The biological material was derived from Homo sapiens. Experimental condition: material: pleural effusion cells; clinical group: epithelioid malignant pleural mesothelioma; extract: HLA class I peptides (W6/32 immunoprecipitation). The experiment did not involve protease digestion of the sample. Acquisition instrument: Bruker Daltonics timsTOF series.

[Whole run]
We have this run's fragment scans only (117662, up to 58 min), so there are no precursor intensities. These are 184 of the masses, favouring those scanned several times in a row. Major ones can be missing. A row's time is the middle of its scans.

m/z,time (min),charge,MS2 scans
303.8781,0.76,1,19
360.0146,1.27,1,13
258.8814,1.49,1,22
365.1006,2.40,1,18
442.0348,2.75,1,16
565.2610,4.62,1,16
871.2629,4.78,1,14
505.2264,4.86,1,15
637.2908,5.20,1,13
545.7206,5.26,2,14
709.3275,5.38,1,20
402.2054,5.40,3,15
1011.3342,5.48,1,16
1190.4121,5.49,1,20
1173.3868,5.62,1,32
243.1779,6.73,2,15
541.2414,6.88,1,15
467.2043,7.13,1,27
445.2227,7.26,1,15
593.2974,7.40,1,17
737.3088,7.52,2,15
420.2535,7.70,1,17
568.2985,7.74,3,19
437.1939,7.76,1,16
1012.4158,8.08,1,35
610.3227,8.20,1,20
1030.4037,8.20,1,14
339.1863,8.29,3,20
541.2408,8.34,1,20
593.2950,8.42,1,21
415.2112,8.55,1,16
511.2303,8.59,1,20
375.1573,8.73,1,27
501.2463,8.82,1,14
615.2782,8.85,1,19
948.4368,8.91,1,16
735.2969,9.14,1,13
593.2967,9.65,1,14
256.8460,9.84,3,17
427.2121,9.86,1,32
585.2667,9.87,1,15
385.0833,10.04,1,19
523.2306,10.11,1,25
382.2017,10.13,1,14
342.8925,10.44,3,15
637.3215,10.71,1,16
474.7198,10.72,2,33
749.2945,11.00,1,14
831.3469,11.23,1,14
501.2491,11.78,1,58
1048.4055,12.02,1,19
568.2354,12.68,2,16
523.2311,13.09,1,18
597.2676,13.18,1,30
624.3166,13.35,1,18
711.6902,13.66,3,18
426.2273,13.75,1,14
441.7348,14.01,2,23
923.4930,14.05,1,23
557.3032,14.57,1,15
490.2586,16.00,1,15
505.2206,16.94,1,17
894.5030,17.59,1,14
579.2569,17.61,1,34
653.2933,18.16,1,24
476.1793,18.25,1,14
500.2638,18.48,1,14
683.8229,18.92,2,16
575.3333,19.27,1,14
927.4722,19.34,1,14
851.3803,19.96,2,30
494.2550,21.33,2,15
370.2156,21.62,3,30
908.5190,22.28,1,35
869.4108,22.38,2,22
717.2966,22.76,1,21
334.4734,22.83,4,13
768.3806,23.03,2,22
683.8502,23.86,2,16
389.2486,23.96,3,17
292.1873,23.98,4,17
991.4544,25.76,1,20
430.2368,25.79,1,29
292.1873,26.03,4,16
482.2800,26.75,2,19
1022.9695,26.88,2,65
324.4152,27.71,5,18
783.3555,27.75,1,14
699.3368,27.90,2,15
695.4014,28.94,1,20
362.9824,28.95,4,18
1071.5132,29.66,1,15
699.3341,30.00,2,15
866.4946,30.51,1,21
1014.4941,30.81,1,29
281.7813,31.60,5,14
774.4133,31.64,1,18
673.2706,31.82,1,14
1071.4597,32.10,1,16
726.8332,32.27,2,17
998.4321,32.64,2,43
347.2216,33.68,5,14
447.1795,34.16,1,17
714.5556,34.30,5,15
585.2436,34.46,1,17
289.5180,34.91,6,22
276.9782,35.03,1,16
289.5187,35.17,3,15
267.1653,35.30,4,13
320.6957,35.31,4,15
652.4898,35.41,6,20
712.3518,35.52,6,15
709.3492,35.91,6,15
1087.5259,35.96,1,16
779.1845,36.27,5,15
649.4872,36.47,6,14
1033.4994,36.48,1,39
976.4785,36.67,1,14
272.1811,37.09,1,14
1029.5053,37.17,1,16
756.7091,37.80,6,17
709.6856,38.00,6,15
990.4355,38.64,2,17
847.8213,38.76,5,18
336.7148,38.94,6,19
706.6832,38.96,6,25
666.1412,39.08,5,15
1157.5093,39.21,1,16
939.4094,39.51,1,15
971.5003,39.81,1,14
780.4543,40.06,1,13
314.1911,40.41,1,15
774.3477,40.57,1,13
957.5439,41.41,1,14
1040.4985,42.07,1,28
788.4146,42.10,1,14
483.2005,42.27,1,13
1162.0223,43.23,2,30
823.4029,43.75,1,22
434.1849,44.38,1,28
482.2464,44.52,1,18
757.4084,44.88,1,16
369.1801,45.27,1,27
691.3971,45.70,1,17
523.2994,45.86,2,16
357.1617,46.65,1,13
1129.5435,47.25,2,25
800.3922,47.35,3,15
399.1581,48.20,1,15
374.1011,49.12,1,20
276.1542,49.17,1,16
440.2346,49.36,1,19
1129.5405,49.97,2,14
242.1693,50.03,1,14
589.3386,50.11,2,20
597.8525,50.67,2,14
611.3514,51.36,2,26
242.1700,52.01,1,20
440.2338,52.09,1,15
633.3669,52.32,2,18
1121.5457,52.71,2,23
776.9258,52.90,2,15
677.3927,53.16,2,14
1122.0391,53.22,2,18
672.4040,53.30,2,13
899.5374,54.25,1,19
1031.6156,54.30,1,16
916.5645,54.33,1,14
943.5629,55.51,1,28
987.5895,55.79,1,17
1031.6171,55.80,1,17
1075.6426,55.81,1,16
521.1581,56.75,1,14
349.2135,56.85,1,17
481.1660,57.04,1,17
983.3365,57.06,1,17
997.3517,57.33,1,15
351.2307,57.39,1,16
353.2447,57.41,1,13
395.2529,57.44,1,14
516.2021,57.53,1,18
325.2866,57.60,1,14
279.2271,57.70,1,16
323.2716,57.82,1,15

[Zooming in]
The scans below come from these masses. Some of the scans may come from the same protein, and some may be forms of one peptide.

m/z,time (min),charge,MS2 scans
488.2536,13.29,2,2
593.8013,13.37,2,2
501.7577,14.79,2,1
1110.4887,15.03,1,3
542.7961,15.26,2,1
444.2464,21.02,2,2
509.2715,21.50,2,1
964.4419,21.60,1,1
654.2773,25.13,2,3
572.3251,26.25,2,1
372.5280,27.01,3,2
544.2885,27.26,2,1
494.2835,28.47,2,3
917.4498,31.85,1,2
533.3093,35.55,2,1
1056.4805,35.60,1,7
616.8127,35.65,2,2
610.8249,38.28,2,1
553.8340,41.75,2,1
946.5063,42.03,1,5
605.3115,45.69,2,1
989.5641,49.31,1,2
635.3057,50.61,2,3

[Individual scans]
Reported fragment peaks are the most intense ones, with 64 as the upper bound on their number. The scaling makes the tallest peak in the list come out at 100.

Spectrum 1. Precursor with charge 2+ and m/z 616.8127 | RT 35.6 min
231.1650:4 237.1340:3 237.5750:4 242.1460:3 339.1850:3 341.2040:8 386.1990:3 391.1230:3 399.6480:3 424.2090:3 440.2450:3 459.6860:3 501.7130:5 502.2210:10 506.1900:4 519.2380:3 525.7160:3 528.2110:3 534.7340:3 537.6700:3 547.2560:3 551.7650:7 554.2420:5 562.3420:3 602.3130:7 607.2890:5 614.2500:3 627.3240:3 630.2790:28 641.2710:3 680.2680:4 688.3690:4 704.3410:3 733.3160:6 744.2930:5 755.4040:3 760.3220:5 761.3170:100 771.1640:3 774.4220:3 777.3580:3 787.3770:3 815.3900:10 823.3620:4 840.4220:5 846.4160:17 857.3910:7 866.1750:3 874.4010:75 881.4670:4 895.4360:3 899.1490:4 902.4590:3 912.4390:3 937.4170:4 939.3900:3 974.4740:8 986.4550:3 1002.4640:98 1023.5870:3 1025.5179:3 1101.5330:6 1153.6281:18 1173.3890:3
Call: RETDQMLQVL
P(correct): 0.99
Marked peaks: 231.1650 -> y_2, 242.1460 -> internal-LQ, 502.2210 -> b_4, 630.2790 -> b_5, 733.3160 -> a_6, 744.2930 -> b_6-NH3, 761.3170 -> b_6, 846.4160 -> y_7, 857.3910 -> b_7-NH3, 874.4010 -> b_7, 974.4740 -> a_8, 1002.4640 -> b_8, 1101.5330 -> b_9

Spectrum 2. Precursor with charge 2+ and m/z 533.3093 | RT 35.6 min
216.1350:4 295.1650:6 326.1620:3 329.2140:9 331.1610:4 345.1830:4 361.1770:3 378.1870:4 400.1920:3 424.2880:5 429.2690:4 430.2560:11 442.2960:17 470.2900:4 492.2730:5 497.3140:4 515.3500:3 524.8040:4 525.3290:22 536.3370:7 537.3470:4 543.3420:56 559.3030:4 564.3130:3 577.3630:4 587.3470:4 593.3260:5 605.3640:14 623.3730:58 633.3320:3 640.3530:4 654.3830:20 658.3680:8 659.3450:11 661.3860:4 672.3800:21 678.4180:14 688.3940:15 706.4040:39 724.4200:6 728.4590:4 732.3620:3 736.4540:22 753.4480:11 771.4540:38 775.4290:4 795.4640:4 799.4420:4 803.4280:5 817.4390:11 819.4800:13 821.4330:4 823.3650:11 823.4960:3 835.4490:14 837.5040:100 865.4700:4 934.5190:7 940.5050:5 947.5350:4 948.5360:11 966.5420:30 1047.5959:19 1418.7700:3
Call: VETLSKIYL
P(correct): 0.99
Marked peaks: 216.1350 -> internal-SK, 295.1650 -> y_2, 329.2140 -> internal-LSK, 430.2560 -> internal-TLSK, 442.2960 -> internal-LSKI, 492.2730 -> internal-SKIY, 524.8040 -> parent-NH3^2, 536.3370 -> y_4, 537.3470 -> y_4 iso1, 605.3640 -> y_5-H2O, 623.3730 -> y_5, 640.3530 -> b_6-H2O, 658.3680 -> b_6, 736.4540 -> y_6, 753.4480 -> b_7-H2O, 771.4540 -> b_7, 819.4800 -> y_7-H2O, 837.5040 -> y_7, 934.5190 -> b_8, 948.5360 -> y_8-H2O, 966.5420 -> y_8

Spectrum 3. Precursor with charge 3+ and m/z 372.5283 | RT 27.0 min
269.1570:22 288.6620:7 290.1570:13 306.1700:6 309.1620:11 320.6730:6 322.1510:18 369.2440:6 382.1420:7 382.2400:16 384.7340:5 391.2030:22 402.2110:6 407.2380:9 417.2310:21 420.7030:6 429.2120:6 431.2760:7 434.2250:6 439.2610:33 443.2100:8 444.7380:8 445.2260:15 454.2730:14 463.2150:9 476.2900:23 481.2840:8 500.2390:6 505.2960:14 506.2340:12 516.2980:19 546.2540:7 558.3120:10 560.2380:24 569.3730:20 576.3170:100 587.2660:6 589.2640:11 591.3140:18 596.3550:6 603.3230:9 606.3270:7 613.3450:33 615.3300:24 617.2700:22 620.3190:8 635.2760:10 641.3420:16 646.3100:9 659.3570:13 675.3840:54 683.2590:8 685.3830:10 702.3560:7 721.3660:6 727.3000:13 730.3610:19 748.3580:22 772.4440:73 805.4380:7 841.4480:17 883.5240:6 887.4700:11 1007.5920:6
Call: VEDPVHGIHL
P(correct): 0.99
Marked peaks: 269.1570 -> y_2, 288.6620 -> y_5^2, 382.2400 -> y_3, 391.2030 -> internal-PVHG, 407.2380 -> internal-VHGI, 439.2610 -> y_4, 445.2260 -> internal-HGIH, 576.3170 -> y_5, 641.3420 -> internal-PVHGIH, 675.3840 -> y_6, 887.4700 -> y_8

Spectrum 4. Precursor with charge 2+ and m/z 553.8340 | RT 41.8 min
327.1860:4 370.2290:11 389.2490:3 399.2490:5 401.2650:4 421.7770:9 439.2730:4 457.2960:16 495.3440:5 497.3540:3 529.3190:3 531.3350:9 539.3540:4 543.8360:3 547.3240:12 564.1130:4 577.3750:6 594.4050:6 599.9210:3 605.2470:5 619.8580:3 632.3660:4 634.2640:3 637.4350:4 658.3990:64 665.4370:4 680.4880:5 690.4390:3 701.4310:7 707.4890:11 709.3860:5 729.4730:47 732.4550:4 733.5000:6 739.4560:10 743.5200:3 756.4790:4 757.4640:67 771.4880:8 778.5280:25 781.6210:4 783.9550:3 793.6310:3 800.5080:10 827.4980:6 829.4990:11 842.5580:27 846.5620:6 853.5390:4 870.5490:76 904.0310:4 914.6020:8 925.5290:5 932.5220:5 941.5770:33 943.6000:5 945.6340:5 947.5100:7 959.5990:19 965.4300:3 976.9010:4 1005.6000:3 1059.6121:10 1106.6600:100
Call: YPRLKVLAF
P(correct): 0.99
Marked peaks: 370.2290 -> b_6-H2O^2, 497.3540 -> internal-RLKV, 577.3750 -> y_5, 594.4050 -> internal-PRLKV, 658.3990 -> b_5, 690.4390 -> y_6, 707.4890 -> internal-PRLKVL, 729.4730 -> a_6, 739.4560 -> b_6-H2O, 757.4640 -> b_6, 829.4990 -> y_7-NH3, 842.5580 -> a_7, 846.5620 -> y_7, 853.5390 -> b_7-NH3, 870.5490 -> b_7, 941.5770 -> b_8, 943.6000 -> y_8, 1106.6600 -> parent

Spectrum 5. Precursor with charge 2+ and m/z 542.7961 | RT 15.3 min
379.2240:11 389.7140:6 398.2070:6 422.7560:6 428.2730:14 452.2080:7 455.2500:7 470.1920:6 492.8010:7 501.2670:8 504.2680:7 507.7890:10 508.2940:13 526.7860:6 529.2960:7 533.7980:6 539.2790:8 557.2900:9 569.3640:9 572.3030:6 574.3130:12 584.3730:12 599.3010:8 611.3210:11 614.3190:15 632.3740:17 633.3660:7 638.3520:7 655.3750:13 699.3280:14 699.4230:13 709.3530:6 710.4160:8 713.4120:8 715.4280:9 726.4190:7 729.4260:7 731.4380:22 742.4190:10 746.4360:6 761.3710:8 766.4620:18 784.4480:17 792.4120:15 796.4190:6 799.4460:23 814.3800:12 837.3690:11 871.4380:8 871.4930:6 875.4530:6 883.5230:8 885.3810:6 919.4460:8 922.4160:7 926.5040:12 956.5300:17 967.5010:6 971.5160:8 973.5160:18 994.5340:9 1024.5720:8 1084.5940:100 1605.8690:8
Call: unidentified

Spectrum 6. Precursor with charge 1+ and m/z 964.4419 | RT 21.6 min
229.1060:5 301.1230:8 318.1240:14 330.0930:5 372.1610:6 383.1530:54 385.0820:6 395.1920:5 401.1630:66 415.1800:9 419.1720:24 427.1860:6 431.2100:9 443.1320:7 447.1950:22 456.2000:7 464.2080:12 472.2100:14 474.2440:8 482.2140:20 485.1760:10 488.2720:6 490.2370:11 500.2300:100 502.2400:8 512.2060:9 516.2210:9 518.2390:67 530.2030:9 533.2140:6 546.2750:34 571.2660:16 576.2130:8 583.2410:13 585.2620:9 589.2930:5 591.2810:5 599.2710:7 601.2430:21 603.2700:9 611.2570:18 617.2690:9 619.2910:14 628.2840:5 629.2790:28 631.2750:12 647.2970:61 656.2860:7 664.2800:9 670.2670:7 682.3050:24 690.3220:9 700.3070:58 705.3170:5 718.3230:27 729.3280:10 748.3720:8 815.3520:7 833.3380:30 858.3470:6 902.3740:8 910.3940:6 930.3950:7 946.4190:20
Call: SETTVEADL
P(correct): 0.50
Other candidates: DTTTPTTID - 0.50
Marked peaks under the best match: 318.1240 -> b_3, 401.1630 -> b_4-H2O, 415.1800 -> internal-VEAD, 419.1720 -> b_4, 431.2100 -> internal-ETTV, 447.1950 -> y_4, 490.2370 -> a_5, 500.2300 -> b_5-H2O, 518.2390 -> b_5, 546.2750 -> y_5, 619.2910 -> a_6, 629.2790 -> b_6-H2O, 647.2970 -> b_6, 690.3220 -> a_7, 700.3070 -> b_7-H2O, 718.3230 -> b_7, 748.3720 -> y_7, 815.3520 -> b_8-H2O, 833.3380 -> b_8, 946.4190 -> parent-H2O

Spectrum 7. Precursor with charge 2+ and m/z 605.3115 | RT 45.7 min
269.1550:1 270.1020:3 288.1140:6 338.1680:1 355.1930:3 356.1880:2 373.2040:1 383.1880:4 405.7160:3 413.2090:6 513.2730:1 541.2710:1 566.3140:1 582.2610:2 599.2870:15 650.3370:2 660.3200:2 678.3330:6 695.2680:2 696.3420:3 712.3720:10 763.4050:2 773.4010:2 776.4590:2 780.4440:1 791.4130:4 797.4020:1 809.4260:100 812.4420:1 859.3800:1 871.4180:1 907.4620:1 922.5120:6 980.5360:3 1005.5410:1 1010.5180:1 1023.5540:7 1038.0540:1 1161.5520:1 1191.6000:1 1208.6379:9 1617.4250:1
Call: GETLPLWGSHL
P(correct): 0.99
Marked peaks: 269.1550 -> y_2, 270.1020 -> b_3-H2O, 288.1140 -> b_3, 338.1680 -> y_3-H2O, 356.1880 -> y_3, 383.1880 -> b_4-H2O, 413.2090 -> y_4, 541.2710 -> internal-PLWGS, 599.2870 -> y_5, 678.3330 -> internal-PLWGSH, 712.3720 -> y_6, 791.4130 -> y_7-H2O, 797.4020 -> b_7, 809.4260 -> y_7, 922.5120 -> y_8, 1005.5410 -> y_9-H2O, 1023.5540 -> y_9

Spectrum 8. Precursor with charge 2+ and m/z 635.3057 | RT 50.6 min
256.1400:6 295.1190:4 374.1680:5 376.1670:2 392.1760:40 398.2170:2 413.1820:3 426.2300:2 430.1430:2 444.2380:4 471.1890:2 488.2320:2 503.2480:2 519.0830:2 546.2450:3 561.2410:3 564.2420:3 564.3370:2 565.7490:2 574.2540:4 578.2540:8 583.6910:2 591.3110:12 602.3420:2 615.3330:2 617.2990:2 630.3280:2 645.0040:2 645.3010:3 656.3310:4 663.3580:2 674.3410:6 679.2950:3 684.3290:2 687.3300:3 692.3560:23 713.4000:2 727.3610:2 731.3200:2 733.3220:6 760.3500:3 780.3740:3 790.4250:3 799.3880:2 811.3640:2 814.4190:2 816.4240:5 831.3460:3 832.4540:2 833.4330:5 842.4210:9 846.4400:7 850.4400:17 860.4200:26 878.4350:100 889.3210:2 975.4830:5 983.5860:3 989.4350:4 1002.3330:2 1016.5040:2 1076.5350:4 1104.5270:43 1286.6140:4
Call: KSVEFTWPEF
P(correct): 0.99
Marked peaks: 295.1190 -> y_2, 374.1680 -> y_3-H2O, 392.1760 -> y_3, 413.1820 -> internal-WPE, 426.2300 -> b_4-H2O, 444.2380 -> b_4, 488.2320 -> b_8^2, 564.2420 -> internal-EFTW, 578.2540 -> y_4, 591.3110 -> b_5, 674.3410 -> b_6-H2O, 679.2950 -> y_5, 692.3560 -> b_6, 850.4400 -> a_7, 860.4200 -> b_7-H2O, 878.4350 -> b_7, 975.4830 -> b_8, 1076.5350 -> a_9, 1104.5270 -> b_9

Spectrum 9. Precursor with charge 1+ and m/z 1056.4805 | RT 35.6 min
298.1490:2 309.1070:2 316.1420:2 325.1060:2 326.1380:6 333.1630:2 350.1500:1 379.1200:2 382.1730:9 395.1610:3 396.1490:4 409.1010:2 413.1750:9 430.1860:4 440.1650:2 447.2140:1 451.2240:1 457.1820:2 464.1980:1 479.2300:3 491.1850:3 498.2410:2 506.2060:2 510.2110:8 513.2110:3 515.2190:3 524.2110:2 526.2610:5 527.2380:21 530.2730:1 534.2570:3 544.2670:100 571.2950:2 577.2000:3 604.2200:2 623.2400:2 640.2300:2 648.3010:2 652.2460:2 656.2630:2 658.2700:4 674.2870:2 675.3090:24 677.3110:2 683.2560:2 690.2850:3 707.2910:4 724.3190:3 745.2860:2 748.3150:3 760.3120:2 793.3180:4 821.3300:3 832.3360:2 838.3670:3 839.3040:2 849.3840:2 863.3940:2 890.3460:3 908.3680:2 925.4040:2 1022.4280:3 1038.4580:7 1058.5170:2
Call: FAYMPNNSL
P(correct): 0.99
Marked peaks: 326.1380 -> internal-PNN, 382.1730 -> b_3, 413.1750 -> internal-PNNS, 430.1860 -> y_4-NH3, 447.2140 -> y_4, 457.1820 -> internal-MPNN, 506.2060 -> internal-YMPN, 513.2110 -> b_4, 526.2610 -> y_5-H2O, 527.2380 -> y_5-NH3, 544.2670 -> y_5, 658.2700 -> y_6-NH3, 675.3090 -> y_6, 707.2910 -> b_6-NH3, 724.3190 -> b_6, 821.3300 -> b_7-NH3, 838.3670 -> b_7, 908.3680 -> b_8-NH3, 925.4040 -> b_8, 1038.4580 -> parent-H2O

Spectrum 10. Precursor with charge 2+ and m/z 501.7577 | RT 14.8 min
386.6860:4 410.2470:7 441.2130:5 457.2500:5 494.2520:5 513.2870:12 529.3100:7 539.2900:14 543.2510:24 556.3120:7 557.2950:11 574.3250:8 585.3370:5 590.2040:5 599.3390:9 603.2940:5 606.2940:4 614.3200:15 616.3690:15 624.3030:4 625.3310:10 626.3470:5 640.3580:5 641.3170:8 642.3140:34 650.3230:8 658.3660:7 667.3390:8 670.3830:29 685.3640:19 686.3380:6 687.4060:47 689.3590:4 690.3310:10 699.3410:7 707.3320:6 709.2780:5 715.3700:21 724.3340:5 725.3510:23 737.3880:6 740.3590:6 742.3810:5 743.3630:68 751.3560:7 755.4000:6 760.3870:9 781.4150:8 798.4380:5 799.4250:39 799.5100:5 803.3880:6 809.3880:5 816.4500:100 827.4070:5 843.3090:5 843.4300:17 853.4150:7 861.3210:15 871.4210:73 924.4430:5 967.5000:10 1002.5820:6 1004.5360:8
Call: GEEARVTQL
P(correct): 0.99
Marked peaks: 543.2510 -> b_5, 599.3390 -> y_5-NH3, 614.3200 -> a_6, 616.3690 -> y_5, 624.3030 -> b_6-H2O, 642.3140 -> b_6, 670.3830 -> y_6-NH3, 687.4060 -> y_6, 715.3700 -> a_7, 725.3510 -> b_7-H2O, 743.3630 -> b_7, 798.4380 -> y_7-H2O, 799.4250 -> y_7-NH3, 816.4500 -> y_7, 843.4300 -> a_8, 853.4150 -> b_8-H2O, 871.4210 -> b_8

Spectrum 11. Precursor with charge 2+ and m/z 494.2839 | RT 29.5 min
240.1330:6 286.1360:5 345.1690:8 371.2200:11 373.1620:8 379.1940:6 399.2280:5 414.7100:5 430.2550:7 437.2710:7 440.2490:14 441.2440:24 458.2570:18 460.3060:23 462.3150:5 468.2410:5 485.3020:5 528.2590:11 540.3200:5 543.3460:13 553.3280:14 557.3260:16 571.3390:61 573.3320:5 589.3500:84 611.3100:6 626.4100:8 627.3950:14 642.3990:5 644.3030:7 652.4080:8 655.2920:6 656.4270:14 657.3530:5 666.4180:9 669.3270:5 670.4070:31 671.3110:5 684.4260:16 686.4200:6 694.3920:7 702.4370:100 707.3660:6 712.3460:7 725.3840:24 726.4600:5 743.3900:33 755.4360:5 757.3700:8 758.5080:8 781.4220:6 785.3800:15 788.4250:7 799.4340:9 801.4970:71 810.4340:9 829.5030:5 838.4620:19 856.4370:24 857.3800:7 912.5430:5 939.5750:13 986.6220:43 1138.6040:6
Call: GEVLEKSLL
P(correct): 0.99
Marked peaks: 286.1360 -> b_3, 345.1690 -> internal-EKS, 371.2200 -> a_4, 399.2280 -> b_4, 458.2570 -> internal-LEKS, 460.3060 -> y_4, 528.2590 -> b_5, 571.3390 -> y_5-H2O, 589.3500 -> y_5, 684.4260 -> y_6-H2O, 702.4370 -> y_6, 725.3840 -> b_7-H2O, 743.3900 -> b_7, 801.4970 -> y_7, 838.4620 -> b_8-H2O, 912.5430 -> y_8-H2O

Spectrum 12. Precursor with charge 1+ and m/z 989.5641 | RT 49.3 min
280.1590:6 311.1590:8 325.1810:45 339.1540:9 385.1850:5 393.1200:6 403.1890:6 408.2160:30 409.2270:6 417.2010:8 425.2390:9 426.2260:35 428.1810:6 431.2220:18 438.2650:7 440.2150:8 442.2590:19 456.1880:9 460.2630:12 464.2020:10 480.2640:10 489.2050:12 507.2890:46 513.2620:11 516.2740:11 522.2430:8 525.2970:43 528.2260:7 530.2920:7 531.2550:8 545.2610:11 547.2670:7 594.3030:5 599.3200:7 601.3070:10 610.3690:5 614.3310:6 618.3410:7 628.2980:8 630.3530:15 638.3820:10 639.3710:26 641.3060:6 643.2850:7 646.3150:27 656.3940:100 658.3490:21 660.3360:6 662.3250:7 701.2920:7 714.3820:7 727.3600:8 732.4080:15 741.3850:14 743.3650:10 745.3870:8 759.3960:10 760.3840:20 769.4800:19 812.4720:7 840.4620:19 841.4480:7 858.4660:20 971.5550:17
Call: GYLPVQTVL
P(correct): 0.99
Marked peaks: 325.1810 -> internal-PVQ, 426.2260 -> internal-PVQT, 431.2220 -> b_4, 438.2650 -> internal-LPVQ, 442.2590 -> y_4-H2O, 460.2630 -> y_4, 525.2970 -> internal-PVQTV, 530.2920 -> b_5, 630.3530 -> a_6, 638.3820 -> y_6-H2O, 639.3710 -> y_6-NH3, 656.3940 -> y_6, 658.3490 -> b_6, 741.3850 -> b_7-H2O, 759.3960 -> b_7, 769.4800 -> y_7, 840.4620 -> b_8-H2O, 841.4480 -> b_8-NH3, 858.4660 -> b_8, 971.5550 -> parent-H2O

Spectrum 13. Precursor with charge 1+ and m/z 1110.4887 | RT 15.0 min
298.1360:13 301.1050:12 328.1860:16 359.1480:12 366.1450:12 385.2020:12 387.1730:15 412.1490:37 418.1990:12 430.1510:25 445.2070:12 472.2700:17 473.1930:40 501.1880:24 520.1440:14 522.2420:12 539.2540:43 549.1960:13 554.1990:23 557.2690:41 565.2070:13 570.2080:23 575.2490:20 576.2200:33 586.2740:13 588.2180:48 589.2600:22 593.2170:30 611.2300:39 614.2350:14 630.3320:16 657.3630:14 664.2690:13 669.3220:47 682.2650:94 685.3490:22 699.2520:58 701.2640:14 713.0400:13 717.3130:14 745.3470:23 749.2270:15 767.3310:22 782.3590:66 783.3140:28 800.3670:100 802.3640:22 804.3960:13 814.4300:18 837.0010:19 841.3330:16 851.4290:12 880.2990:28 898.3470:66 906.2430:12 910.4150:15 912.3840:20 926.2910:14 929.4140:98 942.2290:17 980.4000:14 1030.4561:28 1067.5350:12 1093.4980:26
Call: LVDTAGQDEY
P(correct): 0.99
Marked peaks: 328.1860 -> b_3, 430.1510 -> internal-GQDE, 554.1990 -> y_4, 593.2170 -> y_5-H2O, 611.2300 -> y_5, 657.3630 -> a_7, 682.2650 -> y_6, 685.3490 -> b_7, 782.3590 -> b_8-H2O, 783.3140 -> y_7, 800.3670 -> b_8, 898.3470 -> y_8, 912.3840 -> b_9-NH3, 929.4140 -> b_9

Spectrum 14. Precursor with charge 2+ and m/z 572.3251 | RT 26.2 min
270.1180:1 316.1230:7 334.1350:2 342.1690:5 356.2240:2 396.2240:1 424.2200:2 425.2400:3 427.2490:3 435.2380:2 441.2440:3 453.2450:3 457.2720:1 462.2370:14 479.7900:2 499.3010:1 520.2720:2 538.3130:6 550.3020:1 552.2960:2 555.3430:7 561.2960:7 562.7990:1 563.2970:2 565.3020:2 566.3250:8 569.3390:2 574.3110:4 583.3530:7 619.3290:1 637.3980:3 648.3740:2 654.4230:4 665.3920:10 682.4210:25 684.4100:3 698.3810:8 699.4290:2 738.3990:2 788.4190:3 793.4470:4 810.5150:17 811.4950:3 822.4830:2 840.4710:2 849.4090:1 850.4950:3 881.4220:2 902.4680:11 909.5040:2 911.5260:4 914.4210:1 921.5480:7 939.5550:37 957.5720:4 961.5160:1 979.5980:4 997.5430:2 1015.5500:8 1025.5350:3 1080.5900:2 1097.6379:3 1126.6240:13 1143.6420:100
Call: KLNNLVKEW
P(correct): 0.99
Marked peaks: 316.1230 -> y_2-H2O, 334.1350 -> y_2, 342.1690 -> internal-LNN, 356.2240 -> b_3, 441.2440 -> internal-NNLV, 453.2450 -> b_4-NH3, 462.2370 -> y_3, 561.2960 -> y_4, 566.3250 -> b_5-NH3, 583.3530 -> b_5, 654.4230 -> a_6, 665.3920 -> b_6-NH3, 682.4210 -> b_6, 788.4190 -> y_6, 810.5150 -> b_7, 902.4680 -> y_7, 921.5480 -> b_8-H2O, 939.5550 -> b_8, 997.5430 -> y_8-H2O, 1015.5500 -> y_8, 1143.6420 -> parent

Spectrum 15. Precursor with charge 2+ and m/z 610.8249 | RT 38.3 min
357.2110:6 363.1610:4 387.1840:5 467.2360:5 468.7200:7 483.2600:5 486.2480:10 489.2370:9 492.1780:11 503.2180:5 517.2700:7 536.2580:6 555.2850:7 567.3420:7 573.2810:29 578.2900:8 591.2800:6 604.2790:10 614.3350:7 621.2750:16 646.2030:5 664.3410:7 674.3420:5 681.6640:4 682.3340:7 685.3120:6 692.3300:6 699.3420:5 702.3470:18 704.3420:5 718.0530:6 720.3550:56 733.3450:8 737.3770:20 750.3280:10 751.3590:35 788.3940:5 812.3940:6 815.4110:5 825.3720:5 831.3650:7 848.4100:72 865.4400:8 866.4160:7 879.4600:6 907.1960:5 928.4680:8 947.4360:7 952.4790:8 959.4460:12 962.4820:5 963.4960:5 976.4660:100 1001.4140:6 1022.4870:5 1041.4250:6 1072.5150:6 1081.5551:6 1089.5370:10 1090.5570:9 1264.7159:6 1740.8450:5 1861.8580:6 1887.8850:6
Call: KEVESFQQLL
P(correct): 0.99
Marked peaks: 357.2110 -> b_3, 363.1610 -> internal-SFQ, 486.2480 -> b_4, 517.2700 -> internal-FQQL, 536.2580 -> b_9-H2O^2, 555.2850 -> b_5-H2O, 573.2810 -> b_5, 702.3470 -> b_6-H2O, 720.3550 -> b_6, 831.3650 -> b_7-NH3, 848.4100 -> b_7, 959.4460 -> b_8-NH3, 963.4960 -> y_8, 976.4660 -> b_8, 1072.5150 -> b_9-NH3, 1089.5370 -> b_9, 1090.5570 -> b_9 iso1

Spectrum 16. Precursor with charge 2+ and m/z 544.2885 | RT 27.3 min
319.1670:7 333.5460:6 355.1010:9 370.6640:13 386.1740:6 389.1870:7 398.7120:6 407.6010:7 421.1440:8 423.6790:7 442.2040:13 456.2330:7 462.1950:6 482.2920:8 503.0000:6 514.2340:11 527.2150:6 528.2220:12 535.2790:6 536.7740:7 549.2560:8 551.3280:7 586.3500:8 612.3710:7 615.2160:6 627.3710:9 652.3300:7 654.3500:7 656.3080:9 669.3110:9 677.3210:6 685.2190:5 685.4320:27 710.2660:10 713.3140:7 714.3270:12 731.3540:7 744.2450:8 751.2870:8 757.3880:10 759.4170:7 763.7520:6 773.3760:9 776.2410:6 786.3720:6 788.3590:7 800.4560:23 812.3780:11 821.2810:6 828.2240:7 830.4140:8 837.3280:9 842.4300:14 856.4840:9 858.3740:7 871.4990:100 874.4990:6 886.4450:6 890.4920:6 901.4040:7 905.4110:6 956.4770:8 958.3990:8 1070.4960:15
Call: SEADVRALGGL
P(correct): 0.98
Marked peaks: 535.2790 -> parent-H2O^2, 685.4320 -> y_7, 800.4560 -> y_8, 842.4300 -> b_8, 871.4990 -> y_9, 956.4770 -> b_10

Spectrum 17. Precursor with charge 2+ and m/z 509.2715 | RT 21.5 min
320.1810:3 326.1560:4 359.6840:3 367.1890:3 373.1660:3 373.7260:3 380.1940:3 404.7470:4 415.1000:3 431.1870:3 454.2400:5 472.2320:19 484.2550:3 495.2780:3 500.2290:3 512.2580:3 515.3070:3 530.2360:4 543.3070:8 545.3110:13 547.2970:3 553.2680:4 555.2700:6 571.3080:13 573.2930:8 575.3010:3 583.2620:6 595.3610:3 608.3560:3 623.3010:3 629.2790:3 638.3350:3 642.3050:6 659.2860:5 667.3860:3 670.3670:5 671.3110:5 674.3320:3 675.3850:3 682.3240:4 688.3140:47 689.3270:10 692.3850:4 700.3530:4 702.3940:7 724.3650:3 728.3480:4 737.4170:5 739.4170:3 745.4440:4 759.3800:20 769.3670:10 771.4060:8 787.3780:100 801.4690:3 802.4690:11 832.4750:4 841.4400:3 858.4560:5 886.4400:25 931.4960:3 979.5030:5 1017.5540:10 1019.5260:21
Call: SEVKEDVVL
P(correct): 0.99
Marked peaks: 373.1660 -> internal-KED, 472.2320 -> internal-VKED, 555.2700 -> b_5-H2O, 573.2930 -> b_5, 688.3140 -> b_6, 689.3270 -> b_6 iso1, 702.3940 -> y_6, 759.3800 -> a_7, 769.3670 -> b_7-H2O, 787.3780 -> b_7, 801.4690 -> y_7, 858.4560 -> a_8, 886.4400 -> b_8, 1017.5540 -> parent

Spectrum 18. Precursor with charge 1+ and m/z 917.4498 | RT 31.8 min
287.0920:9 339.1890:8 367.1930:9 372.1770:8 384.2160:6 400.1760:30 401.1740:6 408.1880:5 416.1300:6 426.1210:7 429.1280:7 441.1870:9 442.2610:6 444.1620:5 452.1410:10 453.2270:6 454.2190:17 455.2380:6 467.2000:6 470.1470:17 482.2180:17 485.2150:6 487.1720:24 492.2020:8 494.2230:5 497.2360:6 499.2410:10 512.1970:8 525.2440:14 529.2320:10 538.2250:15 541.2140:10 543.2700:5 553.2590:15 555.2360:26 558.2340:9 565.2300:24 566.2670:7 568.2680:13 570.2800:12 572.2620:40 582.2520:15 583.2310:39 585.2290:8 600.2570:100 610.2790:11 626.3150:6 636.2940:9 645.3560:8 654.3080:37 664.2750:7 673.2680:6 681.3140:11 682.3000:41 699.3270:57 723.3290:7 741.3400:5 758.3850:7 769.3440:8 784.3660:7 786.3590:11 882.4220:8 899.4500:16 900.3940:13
Call: AEDGNLVSL
P(correct): 0.90
Marked peaks: 400.1760 -> internal-DGNL, 401.1740 -> internal-DGNL iso1, 470.1470 -> b_5-NH3, 487.1720 -> b_5, 572.2620 -> a_6, 582.2520 -> b_6-H2O, 583.2310 -> b_6-NH3, 600.2570 -> b_6, 681.3140 -> b_7-H2O, 682.3000 -> b_7-NH3, 699.3270 -> b_7, 769.3440 -> b_8-NH3, 786.3590 -> b_8, 899.4500 -> parent-H2O

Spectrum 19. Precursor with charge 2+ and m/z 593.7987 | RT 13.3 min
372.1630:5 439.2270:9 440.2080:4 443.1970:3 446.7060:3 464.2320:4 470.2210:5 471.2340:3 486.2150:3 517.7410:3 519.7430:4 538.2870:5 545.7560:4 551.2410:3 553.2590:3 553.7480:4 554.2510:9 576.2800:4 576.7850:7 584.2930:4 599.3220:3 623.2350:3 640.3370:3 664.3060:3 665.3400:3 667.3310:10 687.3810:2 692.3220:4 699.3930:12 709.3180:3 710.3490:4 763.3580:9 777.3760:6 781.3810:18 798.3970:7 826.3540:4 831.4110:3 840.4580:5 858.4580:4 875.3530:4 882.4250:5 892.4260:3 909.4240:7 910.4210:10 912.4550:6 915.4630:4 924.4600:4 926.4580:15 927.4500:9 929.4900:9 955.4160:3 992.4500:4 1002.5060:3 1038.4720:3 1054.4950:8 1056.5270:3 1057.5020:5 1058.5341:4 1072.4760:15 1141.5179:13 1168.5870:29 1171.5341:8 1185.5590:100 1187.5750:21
Call: QEAKNLNEQL
P(correct): 0.98
Marked peaks: 372.1630 -> y_3-NH3, 439.2270 -> b_4-H2O, 440.2080 -> b_4-NH3, 464.2320 -> b_8^2, 486.2150 -> y_4-NH3, 519.7430 -> b_9-NH3^2, 553.2590 -> b_5-H2O, 554.2510 -> b_5-NH3, 667.3310 -> b_6-NH3, 781.3810 -> b_7-NH3, 798.3970 -> b_7, 840.4580 -> y_7-H2O, 858.4580 -> y_7, 909.4240 -> b_8-H2O, 910.4210 -> b_8-NH3, 912.4550 -> y_8-NH3, 927.4500 -> b_8, 929.4900 -> y_8, 1038.4720 -> b_9-NH3, 1058.5341 -> y_9

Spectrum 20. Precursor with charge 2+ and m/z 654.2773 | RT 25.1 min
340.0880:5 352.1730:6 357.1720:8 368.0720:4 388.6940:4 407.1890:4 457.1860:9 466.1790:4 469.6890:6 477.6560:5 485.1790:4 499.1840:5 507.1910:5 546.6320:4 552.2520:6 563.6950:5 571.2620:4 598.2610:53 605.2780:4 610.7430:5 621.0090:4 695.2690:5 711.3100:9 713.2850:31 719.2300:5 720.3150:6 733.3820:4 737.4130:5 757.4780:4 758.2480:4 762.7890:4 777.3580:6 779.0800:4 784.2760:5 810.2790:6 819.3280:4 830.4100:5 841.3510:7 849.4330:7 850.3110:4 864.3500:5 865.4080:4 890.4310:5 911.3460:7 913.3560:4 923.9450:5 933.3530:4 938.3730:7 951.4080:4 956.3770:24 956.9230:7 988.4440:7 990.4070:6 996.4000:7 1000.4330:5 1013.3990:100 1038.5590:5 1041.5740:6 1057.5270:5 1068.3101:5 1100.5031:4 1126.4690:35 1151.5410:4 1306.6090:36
Call: HTDMIDQDGLY
P(correct): 0.99
Marked peaks: 352.1730 -> y_3, 357.1720 -> internal-IDQ, 457.1860 -> a_4, 469.6890 -> b_8-H2O^2, 485.1790 -> b_4, 507.1910 -> b_9^2, 598.2610 -> b_5, 695.2690 -> b_6-H2O, 713.2850 -> b_6, 841.3510 -> b_7, 938.3730 -> b_8-H2O, 956.3770 -> b_8, 996.4000 -> b_9-NH3, 1013.3990 -> b_9, 1126.4690 -> b_10

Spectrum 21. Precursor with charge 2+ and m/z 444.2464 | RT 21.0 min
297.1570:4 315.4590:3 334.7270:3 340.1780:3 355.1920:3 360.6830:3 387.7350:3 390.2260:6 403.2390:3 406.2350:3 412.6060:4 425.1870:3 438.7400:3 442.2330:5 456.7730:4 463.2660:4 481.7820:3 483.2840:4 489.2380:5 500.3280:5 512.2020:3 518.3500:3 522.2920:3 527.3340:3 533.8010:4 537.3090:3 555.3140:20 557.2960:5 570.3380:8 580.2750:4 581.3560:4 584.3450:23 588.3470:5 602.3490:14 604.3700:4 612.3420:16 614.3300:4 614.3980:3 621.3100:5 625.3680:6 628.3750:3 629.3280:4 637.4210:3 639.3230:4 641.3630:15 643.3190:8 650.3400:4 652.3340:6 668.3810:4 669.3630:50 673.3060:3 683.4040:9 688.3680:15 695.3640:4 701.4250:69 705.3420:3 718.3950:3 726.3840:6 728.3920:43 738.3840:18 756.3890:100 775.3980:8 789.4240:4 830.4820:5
Call: GEVRLGGSL
P(correct): 0.99
Marked peaks: 442.2330 -> b_4, 537.3090 -> b_5-H2O, 555.3140 -> b_5, 584.3450 -> y_6-H2O, 602.3490 -> y_6, 612.3420 -> b_6, 641.3630 -> a_7, 652.3340 -> b_7-NH3, 669.3630 -> b_7, 683.4040 -> y_7-H2O, 701.4250 -> y_7, 728.3920 -> a_8, 738.3840 -> b_8-H2O, 756.3890 -> b_8, 830.4820 -> y_8

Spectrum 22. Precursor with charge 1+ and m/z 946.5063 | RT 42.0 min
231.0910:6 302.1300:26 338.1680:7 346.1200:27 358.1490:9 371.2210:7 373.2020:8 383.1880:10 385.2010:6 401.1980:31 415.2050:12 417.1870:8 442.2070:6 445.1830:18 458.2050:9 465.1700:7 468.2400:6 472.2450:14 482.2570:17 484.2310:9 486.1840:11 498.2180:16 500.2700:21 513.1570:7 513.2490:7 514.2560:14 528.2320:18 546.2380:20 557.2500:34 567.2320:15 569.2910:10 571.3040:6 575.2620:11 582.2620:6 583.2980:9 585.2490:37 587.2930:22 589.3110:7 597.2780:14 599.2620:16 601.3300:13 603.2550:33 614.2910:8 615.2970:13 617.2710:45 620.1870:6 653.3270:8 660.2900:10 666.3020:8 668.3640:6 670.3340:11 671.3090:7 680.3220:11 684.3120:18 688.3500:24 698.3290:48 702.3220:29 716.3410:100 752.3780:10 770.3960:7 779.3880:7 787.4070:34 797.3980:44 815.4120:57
Call: SEEVTGLVL
P(correct): 0.98
Marked peaks: 346.1200 -> b_3, 371.2210 -> internal-VTGL, 445.1830 -> b_4, 528.2320 -> b_5-H2O, 546.2380 -> b_5, 575.2620 -> a_6, 585.2490 -> b_6-H2O, 603.2550 -> b_6, 688.3500 -> a_7, 698.3290 -> b_7-H2O, 716.3410 -> b_7, 787.4070 -> a_8, 797.3980 -> b_8-H2O, 815.4120 -> b_8
Likely also present: TEAVVDSIL (1+), giving 231.0910 -> b_2, 302.1300 -> b_3, 401.1980 -> b_4, 500.2700 -> b_5, 615.2970 -> b_6, 702.3220 -> b_7

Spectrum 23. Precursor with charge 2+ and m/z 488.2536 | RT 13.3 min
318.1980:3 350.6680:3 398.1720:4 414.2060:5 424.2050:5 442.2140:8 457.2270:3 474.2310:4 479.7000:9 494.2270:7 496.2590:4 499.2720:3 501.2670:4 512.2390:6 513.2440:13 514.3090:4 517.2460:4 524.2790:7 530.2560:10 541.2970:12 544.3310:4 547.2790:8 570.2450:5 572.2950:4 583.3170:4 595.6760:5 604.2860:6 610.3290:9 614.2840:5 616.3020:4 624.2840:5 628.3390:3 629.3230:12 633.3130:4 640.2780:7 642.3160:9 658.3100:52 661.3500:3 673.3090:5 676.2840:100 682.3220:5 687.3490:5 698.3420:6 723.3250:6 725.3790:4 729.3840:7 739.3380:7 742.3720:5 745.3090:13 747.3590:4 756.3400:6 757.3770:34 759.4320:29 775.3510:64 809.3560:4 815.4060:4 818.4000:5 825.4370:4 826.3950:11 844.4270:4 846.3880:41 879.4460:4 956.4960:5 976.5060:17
Call: SENKAQVSL
P(correct): 0.90
Other candidates: AEKSNQVSI - 0.05
Marked peaks under the best match: 318.1980 -> y_3, 414.2060 -> b_8-NH3^2, 499.2720 -> y_5-H2O, 512.2390 -> b_5-H2O, 530.2560 -> b_5, 658.3100 -> b_6, 729.3840 -> a_7, 757.3770 -> b_7, 759.4320 -> y_7, 826.3950 -> b_8-H2O, 844.4270 -> b_8

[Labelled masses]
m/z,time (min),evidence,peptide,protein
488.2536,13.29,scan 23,SENKAQVSL,UTRN
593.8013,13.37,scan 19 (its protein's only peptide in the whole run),QEAKNLNEQL,NAIP (rests on one peptide)
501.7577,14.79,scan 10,GEEARVTQL,VPS52
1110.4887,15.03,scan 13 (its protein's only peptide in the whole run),LVDTAGQDEY,RHEBL1 (or a close relative) (rests on one peptide)
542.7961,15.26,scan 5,unassigned,-
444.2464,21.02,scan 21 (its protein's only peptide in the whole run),GEVRLGGSL,ARHGEF3 (rests on one peptide)
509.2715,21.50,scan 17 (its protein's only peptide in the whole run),SEVKEDVVL,CCP110 (rests on one peptide)
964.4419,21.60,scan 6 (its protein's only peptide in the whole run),SETTVEADL (uncertain),"MTA3, if the peptide is right (rests on one peptide)"
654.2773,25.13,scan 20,HTDMIDQDGLY,PCYOX1
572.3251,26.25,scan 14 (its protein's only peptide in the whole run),KLNNLVKEW,PAPOLA (or a close relative) (rests on one peptide)
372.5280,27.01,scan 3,VEDPVHGIHL,PRRC1
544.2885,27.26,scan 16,SEADVRALGGL,MSLN
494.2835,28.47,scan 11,GEVLEKSLL,PRRC1
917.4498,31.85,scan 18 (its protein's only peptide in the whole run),AEDGNLVSL,C22orf15 (rests on one peptide)
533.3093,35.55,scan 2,VETLSKIYL,VPS52
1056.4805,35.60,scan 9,FAYMPNNSL,TMEM214
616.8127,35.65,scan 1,RETDQMLQVL,UTRN
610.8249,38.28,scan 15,KEVESFQQLL,VPS52
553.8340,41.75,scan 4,YPRLKVLAF,TMEM214
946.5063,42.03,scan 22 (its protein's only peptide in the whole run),SEEVTGLVL,SAMD9L (rests on one peptide)
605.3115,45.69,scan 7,GETLPLWGSHL,TMEM214
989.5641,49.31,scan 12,GYLPVQTVL,UTRN (or a close relative)
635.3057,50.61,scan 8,KSVEFTWPEF,HMGXB3

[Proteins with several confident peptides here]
- Scans 1, 12 and 23: 3 peptides of Utrophin (UTRN, P46939). These scans cover residues 926-934, 1340-1349 and 3150-3158 of its 3433 residues. 1 of the peptides could also come from a close relative.
- Scans 2, 10 and 15: 3 peptides of Vacuolar protein sorting-associated protein 52 homolog (VPS52, Q8N1B4). These scans cover residues 289-297, 584-593 and 633-641 of its 723 residues.
- Scans 3 and 11: 2 peptides of Protein PRRC1 (PRRC1, Q96M27). These scans cover residues 351-360 and 397-405 of its 445 residues.
- Scans 4, 7 and 9: 3 peptides of Transmembrane protein 214 (TMEM214, Q6NUQ4). These scans cover residues 326-334, 346-354 and 544-554 of its 689 residues.